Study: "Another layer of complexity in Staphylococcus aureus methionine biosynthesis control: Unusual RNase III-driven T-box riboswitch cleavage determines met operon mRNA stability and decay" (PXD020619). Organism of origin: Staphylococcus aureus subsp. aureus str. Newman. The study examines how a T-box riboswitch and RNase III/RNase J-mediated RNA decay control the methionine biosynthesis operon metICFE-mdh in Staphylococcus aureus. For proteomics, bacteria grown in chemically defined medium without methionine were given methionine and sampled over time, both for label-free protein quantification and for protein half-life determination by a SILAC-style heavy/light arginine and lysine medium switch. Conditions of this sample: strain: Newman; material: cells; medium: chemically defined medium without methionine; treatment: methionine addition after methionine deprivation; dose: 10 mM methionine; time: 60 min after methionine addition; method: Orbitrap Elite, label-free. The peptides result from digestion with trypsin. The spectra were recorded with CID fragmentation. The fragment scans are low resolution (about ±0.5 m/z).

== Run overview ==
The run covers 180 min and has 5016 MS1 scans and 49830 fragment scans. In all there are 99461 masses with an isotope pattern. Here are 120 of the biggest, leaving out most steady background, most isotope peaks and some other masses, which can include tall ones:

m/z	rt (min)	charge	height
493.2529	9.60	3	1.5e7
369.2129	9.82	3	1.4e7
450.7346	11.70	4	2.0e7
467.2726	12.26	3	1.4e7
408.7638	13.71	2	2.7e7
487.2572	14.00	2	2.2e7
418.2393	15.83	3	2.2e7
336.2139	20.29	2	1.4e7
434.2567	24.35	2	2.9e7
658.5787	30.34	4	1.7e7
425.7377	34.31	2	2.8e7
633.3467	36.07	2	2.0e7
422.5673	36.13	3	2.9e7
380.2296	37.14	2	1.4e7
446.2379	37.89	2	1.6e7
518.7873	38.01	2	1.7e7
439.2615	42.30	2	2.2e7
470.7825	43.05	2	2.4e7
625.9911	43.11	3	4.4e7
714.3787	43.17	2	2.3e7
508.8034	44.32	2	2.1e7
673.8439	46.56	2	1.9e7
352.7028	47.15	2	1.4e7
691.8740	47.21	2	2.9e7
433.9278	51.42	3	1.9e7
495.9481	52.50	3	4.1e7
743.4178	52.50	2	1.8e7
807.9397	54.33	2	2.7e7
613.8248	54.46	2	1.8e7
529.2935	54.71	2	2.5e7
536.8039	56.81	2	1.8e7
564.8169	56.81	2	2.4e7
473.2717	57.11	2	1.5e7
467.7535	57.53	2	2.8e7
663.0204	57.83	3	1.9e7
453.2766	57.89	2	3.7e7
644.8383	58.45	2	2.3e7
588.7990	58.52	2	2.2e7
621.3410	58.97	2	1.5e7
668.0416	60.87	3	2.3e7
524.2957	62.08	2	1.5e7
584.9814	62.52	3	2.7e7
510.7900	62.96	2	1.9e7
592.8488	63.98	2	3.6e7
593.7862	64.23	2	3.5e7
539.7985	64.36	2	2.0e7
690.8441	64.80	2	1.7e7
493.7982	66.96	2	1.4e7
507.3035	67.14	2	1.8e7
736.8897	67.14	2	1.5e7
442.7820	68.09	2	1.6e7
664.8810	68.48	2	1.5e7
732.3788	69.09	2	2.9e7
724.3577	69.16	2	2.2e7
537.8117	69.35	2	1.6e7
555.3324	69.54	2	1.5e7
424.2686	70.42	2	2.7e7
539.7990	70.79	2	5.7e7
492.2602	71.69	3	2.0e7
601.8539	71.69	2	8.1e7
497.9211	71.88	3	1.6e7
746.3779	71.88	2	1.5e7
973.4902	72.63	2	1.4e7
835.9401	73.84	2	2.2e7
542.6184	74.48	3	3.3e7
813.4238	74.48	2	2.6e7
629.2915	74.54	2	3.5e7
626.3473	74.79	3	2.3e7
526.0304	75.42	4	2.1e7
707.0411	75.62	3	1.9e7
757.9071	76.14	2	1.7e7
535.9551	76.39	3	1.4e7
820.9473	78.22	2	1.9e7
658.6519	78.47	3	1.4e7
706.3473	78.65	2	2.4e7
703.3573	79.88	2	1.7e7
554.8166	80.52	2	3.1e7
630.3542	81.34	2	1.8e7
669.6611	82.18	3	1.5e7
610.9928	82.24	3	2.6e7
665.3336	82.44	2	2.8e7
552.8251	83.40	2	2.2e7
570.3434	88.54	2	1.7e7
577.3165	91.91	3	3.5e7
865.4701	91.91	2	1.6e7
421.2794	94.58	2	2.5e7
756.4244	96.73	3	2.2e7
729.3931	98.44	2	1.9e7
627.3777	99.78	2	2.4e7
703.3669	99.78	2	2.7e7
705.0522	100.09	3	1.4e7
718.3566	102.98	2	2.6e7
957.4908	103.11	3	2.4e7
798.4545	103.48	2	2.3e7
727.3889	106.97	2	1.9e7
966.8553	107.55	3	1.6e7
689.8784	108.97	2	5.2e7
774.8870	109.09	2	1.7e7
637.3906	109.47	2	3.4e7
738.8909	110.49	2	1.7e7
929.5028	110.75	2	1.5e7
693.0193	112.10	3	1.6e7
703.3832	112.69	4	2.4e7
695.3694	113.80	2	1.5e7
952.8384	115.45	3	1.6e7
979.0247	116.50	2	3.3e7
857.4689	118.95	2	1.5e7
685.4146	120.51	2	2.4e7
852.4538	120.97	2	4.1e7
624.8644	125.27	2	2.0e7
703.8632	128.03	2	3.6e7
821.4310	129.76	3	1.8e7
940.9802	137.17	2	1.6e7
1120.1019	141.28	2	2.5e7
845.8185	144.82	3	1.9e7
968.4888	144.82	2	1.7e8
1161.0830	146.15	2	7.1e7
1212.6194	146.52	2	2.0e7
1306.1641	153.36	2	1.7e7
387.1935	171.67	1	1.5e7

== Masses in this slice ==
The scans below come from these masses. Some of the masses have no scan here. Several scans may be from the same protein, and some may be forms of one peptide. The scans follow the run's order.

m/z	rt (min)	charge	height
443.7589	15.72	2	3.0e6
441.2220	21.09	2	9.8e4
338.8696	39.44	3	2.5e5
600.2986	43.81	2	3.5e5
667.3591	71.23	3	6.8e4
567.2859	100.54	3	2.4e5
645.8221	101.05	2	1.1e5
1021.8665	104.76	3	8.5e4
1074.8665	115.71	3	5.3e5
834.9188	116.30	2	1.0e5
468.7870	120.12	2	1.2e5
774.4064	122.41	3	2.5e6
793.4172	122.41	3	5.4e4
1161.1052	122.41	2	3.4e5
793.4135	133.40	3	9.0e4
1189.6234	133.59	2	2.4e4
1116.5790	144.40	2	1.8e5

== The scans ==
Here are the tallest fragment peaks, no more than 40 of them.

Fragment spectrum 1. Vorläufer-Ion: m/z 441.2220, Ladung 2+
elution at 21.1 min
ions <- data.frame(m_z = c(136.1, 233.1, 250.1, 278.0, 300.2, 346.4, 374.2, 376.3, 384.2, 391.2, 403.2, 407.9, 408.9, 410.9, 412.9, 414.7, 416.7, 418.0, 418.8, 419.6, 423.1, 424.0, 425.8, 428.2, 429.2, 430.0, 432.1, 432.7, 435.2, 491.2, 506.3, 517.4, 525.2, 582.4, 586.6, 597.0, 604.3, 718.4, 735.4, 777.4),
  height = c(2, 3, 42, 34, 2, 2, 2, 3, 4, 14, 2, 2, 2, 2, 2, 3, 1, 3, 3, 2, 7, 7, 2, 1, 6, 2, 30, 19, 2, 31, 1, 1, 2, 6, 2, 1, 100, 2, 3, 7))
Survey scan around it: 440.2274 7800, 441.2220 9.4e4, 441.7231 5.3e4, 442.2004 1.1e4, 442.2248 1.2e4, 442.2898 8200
Identified fragments: y3 +KTQ at 376.3, y4 +D at 491.2, y5 +L at 604.3, y6^2 +Y at 384.2, b2 +NY at 278.0, b3 +L at 391.2, b6 +DKT at 735.4, b3-NH3 at 374.2, b6-NH3 at 718.4, a2 at 250.1, p-H2O^2 at 432.1, imm Y at 136.1
Best candidate: NYLDKTQ
Estimated confidence: firm, 99%
Could also be: none
From: Uncharacterized protein (NWMN_2444, A0A0H3KIY0)

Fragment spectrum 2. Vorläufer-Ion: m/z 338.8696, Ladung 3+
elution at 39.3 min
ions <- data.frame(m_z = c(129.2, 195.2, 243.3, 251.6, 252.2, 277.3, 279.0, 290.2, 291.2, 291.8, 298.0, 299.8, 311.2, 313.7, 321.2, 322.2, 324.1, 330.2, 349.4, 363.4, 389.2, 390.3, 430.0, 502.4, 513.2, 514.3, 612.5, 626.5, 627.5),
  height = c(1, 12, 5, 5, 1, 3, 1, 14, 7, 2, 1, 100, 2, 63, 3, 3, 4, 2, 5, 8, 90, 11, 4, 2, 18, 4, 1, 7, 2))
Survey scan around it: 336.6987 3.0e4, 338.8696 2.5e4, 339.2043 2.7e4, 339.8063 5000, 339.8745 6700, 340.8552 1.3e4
Identified fragments: y3 +IEK at 389.2, y3^2 at 195.2, y4 +L at 502.4, y4^2 at 251.6, y7^2 +IEN at 430.0, b4 at 513.2, b5 +L at 626.5, b5^2 at 313.7, y5-H2O^2 at 299.8, y3 iso1 at 390.3, b4 iso1 at 514.3, b5 iso1 at 627.5
Best candidate: RIENLIEK
Estimated confidence: good, 85%
Could also be: none
From: Abi family protein (D7S40_07370, A0A659I6R0)

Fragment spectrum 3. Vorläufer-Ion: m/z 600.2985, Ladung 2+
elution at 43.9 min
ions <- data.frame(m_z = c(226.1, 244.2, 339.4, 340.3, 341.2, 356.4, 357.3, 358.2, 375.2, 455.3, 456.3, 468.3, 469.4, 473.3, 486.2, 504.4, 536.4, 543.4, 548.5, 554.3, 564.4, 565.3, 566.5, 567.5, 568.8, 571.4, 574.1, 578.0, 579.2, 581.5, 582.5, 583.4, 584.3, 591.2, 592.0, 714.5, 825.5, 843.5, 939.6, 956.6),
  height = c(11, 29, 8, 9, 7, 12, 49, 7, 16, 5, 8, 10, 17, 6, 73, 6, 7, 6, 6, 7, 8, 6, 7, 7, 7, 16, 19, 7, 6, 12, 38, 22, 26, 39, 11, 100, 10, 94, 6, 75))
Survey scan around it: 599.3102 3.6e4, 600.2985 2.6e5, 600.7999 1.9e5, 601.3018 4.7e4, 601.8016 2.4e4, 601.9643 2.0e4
Identified fragments: y3 +NNK at 375.2, y4 +E at 504.4, y6 +LP at 714.5, y7 +E at 843.5, y8 +L at 956.6, y9^2 +E at 543.4, b2 +NE at 244.2, b3 +L at 357.3, b4 +E at 486.2, y5-NH3 at 584.3, b2-H2O at 226.1, b3-H2O at 339.4, b3-NH3 at 340.3, b4-H2O at 468.3, b5-H2O at 581.5, b7 or y7-H2O at 825.5, p-H2O^2 at 591.2
Best candidate: NELELPENNK
Estimated confidence: firm, 99%
Could also be: none
From: Uncharacterized protein SAV1352 (SAV1352, Q99UC6)

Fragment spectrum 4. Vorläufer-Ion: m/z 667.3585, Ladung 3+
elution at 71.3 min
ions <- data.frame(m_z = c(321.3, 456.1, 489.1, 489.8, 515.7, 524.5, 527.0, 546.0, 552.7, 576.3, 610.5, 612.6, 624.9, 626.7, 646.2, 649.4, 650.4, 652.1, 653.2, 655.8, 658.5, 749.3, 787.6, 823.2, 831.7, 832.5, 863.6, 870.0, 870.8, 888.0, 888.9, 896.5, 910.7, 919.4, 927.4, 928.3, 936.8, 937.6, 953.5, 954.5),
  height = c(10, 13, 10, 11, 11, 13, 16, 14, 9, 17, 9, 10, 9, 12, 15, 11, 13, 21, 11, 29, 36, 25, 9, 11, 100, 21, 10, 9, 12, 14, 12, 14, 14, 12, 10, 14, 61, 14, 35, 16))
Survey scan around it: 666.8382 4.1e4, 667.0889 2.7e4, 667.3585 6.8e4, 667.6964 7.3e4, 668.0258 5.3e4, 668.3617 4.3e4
Identified fragments: y8 at 749.3, y9 +F at 896.5, y10 +G at 953.5, y11^2 +H at 546.0, y16^2 at 831.7, y17^2 +I at 888.0, y18^2 +P at 936.8, b6 at 650.4, b8 +FL at 910.7, b9^2 +H at 524.5, b11^2 +GF at 626.7, b3-H2O at 321.3, b13^3 or b8^2 at 456.1, b18^2 or y18-H2O^2 at 927.4, y10 iso1 at 954.5
Best candidate: KPIPTLFLHGFGGSANSEK
Estimated confidence: firm, 99%
Could also be: none
From: Uncharacterized protein (NWMN_2092, A0A0H3K9U1)

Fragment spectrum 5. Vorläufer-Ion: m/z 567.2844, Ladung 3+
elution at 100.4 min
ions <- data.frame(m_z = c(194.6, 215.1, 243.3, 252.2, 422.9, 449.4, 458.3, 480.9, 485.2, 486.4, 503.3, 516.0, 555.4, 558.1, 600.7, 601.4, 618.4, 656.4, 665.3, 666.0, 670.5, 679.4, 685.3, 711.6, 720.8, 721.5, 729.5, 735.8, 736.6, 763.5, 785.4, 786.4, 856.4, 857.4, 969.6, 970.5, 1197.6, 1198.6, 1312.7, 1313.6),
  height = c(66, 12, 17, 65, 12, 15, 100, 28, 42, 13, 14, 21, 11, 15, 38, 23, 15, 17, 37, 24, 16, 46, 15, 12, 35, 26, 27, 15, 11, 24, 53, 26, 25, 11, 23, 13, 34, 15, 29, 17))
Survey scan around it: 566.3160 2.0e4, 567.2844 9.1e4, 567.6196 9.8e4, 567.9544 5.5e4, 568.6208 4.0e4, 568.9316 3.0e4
Identified fragments: y3^2 +RGR at 194.6, y4 +P at 485.2, y4^2 at 243.3, y10^2 at 558.1, y13^2 +ENI at 735.8, b12 at 1312.7, b14^2 +RG at 763.5, y2-NH3 at 215.1, b11-H2O at 1197.6, y4 iso1 at 486.4, b11-H2O iso1 at 1198.6, b12 iso1 at 1313.6
Best candidate: NDENITVNESVPRGR
Estimated confidence: speculative, 25%
Could also be: none
From: Penicillin-binding protein 3 (pbpC, A0A0H3KGQ6), if the peptide is right

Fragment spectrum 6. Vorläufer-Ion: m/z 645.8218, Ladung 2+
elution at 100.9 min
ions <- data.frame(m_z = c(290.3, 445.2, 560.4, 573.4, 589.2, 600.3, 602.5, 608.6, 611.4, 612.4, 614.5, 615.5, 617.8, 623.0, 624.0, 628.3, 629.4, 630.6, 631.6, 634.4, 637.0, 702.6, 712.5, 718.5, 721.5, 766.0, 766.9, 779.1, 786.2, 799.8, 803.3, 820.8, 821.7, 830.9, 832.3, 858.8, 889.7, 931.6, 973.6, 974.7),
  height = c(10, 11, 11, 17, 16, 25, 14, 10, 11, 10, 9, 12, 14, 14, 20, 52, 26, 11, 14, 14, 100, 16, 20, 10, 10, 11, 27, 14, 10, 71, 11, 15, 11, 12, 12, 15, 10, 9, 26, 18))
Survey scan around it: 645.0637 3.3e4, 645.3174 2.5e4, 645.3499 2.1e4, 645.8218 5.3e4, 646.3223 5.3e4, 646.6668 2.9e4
Identified fragments: y5 at 573.4, b7 at 718.5, p-H2O^2 at 637.0
Best candidate: [-17.0265]-QGFSPAFTVEPK
Estimated confidence: tentative, 60%
Could also be: none
From: Uncharacterized protein SAV1352 (SAV1352, Q99UC6), if the peptide is right

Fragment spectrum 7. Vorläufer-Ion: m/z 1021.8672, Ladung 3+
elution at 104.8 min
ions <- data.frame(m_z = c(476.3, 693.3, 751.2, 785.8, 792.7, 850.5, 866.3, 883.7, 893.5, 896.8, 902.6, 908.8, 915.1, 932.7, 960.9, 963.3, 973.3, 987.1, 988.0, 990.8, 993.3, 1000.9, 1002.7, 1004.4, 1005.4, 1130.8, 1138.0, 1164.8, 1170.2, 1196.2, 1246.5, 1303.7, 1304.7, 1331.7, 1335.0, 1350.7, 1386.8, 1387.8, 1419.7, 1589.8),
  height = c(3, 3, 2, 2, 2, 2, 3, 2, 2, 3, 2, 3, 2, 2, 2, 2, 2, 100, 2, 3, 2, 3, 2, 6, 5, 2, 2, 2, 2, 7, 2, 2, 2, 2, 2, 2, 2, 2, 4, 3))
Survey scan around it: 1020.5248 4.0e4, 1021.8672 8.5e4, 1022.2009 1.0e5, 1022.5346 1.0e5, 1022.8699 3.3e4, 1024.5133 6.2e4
Identified fragments: no ion series assigned
Best candidate: unidentified

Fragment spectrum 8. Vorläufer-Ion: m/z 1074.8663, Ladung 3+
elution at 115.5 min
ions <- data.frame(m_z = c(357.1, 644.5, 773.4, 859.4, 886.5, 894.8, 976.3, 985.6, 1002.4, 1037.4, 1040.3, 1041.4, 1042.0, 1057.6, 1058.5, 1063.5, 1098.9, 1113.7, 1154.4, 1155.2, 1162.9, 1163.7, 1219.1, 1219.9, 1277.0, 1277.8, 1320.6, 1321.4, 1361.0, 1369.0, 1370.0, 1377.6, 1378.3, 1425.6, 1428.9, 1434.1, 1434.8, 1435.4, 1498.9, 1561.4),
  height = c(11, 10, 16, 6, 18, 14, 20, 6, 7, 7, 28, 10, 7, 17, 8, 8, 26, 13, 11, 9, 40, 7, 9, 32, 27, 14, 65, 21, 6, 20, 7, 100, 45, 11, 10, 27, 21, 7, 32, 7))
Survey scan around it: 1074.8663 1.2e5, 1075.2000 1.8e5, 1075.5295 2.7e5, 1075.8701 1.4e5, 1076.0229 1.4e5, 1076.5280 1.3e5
Identified fragments: y15^2 at 859.4, y16^2 +A at 894.8, y17^2 +Y at 976.3, y18^2 +M at 1042.0, y19^2 +N at 1098.9, y20^2 +Q at 1162.9, y21^2 +I at 1219.1, y22^2 +D at 1277.0, y23^2 +S at 1320.6, y24^2 +N at 1377.6, y25^2 +I at 1434.1, y27^3 +NE at 1037.4, b3 +LNE at 357.1, b12 at 1435.4
Best candidate: LNEINSDIQNMYAENQGLLETDKTIIDK
Estimated confidence: tentative, 45%
Could also be: INEINSDIQNMYAENQGLLETDKTIIDK (tentative, 45%)
From: Uncharacterized protein (NWMN_2444, A0A0H3KIY0)

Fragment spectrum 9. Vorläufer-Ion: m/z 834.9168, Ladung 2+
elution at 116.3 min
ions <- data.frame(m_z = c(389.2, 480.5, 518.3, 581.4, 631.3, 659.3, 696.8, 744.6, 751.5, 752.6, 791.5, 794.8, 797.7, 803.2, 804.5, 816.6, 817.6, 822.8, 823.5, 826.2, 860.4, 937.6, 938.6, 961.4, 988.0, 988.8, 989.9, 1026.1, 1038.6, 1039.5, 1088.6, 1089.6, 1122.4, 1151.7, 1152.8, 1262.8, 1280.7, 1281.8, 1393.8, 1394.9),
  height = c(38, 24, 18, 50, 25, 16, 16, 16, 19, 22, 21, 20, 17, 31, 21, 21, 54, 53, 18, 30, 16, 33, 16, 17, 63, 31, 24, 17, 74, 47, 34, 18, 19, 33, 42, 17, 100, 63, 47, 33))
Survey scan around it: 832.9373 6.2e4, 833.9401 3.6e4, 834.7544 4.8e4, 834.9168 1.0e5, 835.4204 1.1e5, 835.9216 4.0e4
Identified fragments: y3 +WFK at 480.5, y4 +T at 581.4, y6 +AV at 751.5, y8 +DA at 937.6, y9 +T at 1038.6, y10 +L at 1151.7, y11 +E at 1280.7, y12 +I at 1393.8, b3 +M[+15.9949]QI at 389.2, b4 +E at 518.3, b5 +L at 631.3, b10 at 1088.6, y7-H2O at 804.5, y11-H2O at 1262.8, y13-H2O^2 at 752.6, p-H2O^2 at 826.2, y8 iso1 at 938.6, y9 iso1 at 1039.5, b10 iso1 at 1089.6, y11 iso1 at 1281.8, y12 iso1 at 1394.9
Best candidate: M[+15.9949]QIELTDAAVTWFK
Estimated confidence: firm, 99%
Could also be: none
From: Uncharacterized protein SAV1352 (SAV1352, Q99UC6)

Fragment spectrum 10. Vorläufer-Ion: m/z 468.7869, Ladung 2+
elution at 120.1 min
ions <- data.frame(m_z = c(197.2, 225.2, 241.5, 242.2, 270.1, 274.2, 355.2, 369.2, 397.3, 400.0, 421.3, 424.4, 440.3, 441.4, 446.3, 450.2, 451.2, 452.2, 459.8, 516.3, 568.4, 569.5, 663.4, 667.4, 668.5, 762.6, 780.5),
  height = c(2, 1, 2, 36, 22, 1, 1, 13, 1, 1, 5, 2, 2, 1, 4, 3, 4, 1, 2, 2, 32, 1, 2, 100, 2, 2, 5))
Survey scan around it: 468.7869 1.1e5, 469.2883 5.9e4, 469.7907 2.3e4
Identified fragments: y2 +VR at 274.2, y3 +F at 421.3, y4 +F at 568.4, y5 +V at 667.4, y6 +L at 780.5, b2 +[+57.0215]-VL at 270.1, b3 +V at 369.2, b4 +F at 516.3, b5 +F at 663.4, a2 at 242.2, y4 iso1 at 569.5, y5 iso1 at 668.5
Best candidate: [+57.0215]-VLVFFVR
Estimated confidence: good, 85%
Could also be: none
From: Uncharacterized protein SAV1352 (SAV1352, Q99UC6)

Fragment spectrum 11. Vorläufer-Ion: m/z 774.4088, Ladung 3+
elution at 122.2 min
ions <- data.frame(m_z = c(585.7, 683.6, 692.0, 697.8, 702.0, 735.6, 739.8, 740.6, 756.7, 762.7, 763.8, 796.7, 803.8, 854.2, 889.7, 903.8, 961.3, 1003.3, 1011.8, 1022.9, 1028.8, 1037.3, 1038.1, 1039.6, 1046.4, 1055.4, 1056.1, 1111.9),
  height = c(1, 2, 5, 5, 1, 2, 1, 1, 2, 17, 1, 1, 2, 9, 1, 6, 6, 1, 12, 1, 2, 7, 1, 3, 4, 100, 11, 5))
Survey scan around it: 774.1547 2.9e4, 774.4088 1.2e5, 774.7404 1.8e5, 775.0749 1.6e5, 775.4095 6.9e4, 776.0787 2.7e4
Identified fragments: y8 at 1039.6, y14^2 at 854.2, y15^2 +V at 903.8, y16^2 +D at 961.3, y17^2 +T at 1011.8, y18^2 +S at 1055.4, y19^2 +L at 1111.9, y18-H2O^2 at 1046.4
Best candidate: VLSTDVTNSHDINELYLFLK
Estimated confidence: firm, 99%
Could also be: none
From: Uncharacterized protein (NWMN_2444, A0A0H3KIY0)

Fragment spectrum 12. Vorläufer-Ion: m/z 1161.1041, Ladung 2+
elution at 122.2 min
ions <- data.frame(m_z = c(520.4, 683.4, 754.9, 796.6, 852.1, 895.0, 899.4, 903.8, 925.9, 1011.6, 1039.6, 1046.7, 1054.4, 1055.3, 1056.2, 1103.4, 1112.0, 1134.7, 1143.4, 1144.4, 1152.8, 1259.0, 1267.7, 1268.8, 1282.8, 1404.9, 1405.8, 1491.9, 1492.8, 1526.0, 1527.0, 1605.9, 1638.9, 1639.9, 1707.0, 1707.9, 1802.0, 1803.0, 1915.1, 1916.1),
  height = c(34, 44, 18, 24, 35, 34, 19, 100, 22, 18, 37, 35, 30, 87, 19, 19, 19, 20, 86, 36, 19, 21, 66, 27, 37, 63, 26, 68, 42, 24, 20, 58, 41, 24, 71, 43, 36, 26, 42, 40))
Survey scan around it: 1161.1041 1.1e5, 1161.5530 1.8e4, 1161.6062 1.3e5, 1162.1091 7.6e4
The same neutral mass as scan 11, at another charge and at about the same time. Shared peaks include scan 11's y8, y15^2, y17^2, y18^2 and y19^2.
Identified fragments: y4 at 520.4, y5 +Y at 683.4, y6 +L at 796.6, y8 +NE at 1039.6, y10 +DI at 1267.7, y11 +H at 1404.9, y12 +S at 1491.9, y13 +N at 1605.9, y14 +T at 1707.0, y15^2 +V at 903.8, y17^2 +TD at 1011.6, y18^2 +S at 1055.3, y19^2 +L at 1112.0, b12 at 1282.8, b14 +NE at 1526.0, b15 +L at 1638.9, b16 +Y at 1802.0, b17 +L at 1915.1, y9-H2O at 1134.7, b9-H2O at 899.4, y10 iso1 at 1268.8, y11 iso1 at 1405.8, y12 iso1 at 1492.8, b14 iso1 at 1527.0, b15 iso1 at 1639.9, y14 iso1 at 1707.9, b16 iso1 at 1803.0, b17 iso1 at 1916.1
Best candidate: VLSTDVTNSHDINELYLFLK
Estimated confidence: firm, 99%
Could also be: none
From: Uncharacterized protein (NWMN_2444, A0A0H3KIY0)

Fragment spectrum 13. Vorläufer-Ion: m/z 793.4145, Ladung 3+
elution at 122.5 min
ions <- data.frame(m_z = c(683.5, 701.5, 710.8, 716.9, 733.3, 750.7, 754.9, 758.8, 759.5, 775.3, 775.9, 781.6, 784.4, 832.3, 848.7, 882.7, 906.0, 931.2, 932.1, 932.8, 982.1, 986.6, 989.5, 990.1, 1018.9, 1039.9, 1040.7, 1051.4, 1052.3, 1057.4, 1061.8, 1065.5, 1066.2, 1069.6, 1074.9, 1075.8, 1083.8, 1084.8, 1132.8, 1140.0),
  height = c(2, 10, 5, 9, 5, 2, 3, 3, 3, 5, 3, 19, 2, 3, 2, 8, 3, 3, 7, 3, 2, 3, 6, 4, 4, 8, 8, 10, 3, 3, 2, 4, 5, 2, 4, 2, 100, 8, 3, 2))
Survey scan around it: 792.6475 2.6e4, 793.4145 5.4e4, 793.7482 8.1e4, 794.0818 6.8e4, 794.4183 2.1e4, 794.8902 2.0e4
Identified fragments: y5 at 683.5, y18^2 at 1083.8, y18-H2O^3 at 716.9, b18-H2O^2 or b18-NH3^2 at 1051.4
Best candidate: VLSTDVTNSH[+57.0215]DINELYLFLK
Estimated confidence: speculative, 35%
Could also be: VLSTDVTNSHDINE[+57.0215]LYLFLK (speculative, 25%); VLSTDVTNSHD[+57.0215]INELYLFLK (speculative, 10%)
From: Uncharacterized protein (NWMN_2444, A0A0H3KIY0), if the peptide is right

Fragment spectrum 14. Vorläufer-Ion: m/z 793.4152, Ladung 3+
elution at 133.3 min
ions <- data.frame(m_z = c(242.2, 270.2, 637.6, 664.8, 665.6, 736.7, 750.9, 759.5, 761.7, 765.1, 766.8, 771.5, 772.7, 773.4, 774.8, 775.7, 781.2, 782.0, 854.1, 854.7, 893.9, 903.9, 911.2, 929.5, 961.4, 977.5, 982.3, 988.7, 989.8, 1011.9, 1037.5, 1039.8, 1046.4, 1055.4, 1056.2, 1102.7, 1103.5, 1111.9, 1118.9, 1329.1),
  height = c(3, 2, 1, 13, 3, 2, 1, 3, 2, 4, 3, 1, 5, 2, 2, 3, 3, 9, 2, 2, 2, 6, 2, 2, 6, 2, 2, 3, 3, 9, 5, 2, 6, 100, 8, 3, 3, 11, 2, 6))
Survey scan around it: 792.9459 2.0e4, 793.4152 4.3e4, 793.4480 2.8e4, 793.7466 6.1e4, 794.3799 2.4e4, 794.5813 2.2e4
Identified fragments: y14^2 at 854.1, y15^2 +V at 903.9, y16^2 +D at 961.4, y17^2 +T at 1011.9, y18^2 +S at 1055.4, y19^2 +L at 1111.9, b2 +[+57.0215]-VL at 270.2, b7 at 773.4, y19-H2O^2 at 1102.7
Best candidate: [+57.0215]-VLSTDVTNSHDINELYLFLK
Estimated confidence: speculative, 35%
Could also be: TAYSQAVNAAATILNKTSGGNTPK (speculative, 20%)
From: Uncharacterized protein (NWMN_2444, A0A0H3KIY0), if the peptide is right

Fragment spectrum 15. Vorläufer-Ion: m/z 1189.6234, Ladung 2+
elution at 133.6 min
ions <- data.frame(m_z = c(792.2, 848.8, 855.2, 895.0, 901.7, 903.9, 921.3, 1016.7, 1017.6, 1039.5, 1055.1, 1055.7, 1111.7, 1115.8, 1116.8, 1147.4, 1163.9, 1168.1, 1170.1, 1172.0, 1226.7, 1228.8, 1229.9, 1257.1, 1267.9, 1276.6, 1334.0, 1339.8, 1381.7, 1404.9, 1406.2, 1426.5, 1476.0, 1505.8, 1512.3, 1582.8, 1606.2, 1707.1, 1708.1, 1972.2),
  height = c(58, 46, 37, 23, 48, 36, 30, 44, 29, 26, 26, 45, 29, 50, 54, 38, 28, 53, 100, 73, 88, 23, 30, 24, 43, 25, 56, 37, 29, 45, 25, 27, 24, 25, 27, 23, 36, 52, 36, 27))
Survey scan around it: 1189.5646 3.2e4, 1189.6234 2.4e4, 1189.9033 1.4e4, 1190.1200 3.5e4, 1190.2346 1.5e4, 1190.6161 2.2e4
Identified fragments: y10 at 1267.9, y11 +H at 1404.9, y13 +NS at 1606.2, y14 +T at 1707.1, y15^2 +V at 903.9, y18^2 +STD at 1055.1, b10 at 1111.7, b11 +D at 1226.7, b12 +I at 1339.8, b14 +NE at 1582.8, b14^2 at 792.2, b15^2 +L at 848.8, b17 +YL at 1972.2, b19^2 +FL at 1116.8, y14 iso1 at 1708.1
Best candidate: [+57.0215]-VLSTDVTNSHDINELYLFLK
Estimated confidence: speculative, 35%
Could also be: none
From: Uncharacterized protein (NWMN_2444, A0A0H3KIY0), if the peptide is right

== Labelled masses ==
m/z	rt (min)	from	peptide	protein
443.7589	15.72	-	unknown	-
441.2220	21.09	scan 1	NYLDKTQ	Uncharacterized protein (A0A0H3KIY0)
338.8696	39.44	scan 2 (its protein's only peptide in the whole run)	RIENLIEK	Abi family protein (A0A659I6R0) (rests on one peptide)
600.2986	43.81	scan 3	NELELPENNK	SAV1352
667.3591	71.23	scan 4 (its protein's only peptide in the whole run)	KPIPTLFLHGFGGSANSEK	Uncharacterized protein (A0A0H3K9U1) (rests on one peptide)
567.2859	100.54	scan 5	NDENITVNESVPRGR (only a guess)	pbpC, if the peptide is right
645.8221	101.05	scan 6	[-17.0265]-QGFSPAFTVEPK (uncertain)	SAV1352, if the peptide is right
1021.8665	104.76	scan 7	unknown	-
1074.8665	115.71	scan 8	LNEINSDIQNMYAENQGLLETDKTIIDK (I or L uncertain)	Uncharacterized protein (A0A0H3KIY0)
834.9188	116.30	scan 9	M[+15.9949]QIELTDAAVTWFK	SAV1352
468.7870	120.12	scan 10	[+57.0215]-VLVFFVR	SAV1352
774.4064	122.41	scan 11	VLSTDVTNSHDINELYLFLK	Uncharacterized protein (A0A0H3KIY0)
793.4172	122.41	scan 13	VLSTDVTNSH[+57.0215]DINELYLFLK (only a guess)	Uncharacterized protein (A0A0H3KIY0), if the peptide is right
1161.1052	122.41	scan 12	VLSTDVTNSHDINELYLFLK	Uncharacterized protein (A0A0H3KIY0)
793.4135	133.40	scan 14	[+57.0215]-VLSTDVTNSHDINELYLFLK (only a guess)	Uncharacterized protein (A0A0H3KIY0), if the peptide is right
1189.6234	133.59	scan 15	[+57.0215]-VLSTDVTNSHDINELYLFLK (only a guess)	Uncharacterized protein (A0A0H3KIY0), if the peptide is right
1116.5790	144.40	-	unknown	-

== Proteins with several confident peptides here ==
- Scans 1, 8, 11 and 12: 3 peptides of Uncharacterized protein (NWMN_2444, A0A0H3KIY0). These scans cover residues 31-85 of its 85 residues. Scans 13, 14 and 15 may belong here too.
- Scans 3, 9 and 10: 3 peptides of Uncharacterized protein SAV1352 (SAV1352, Q99UC6). These scans cover residues 1-31 of its 98 residues. Scan 6 may belong here too.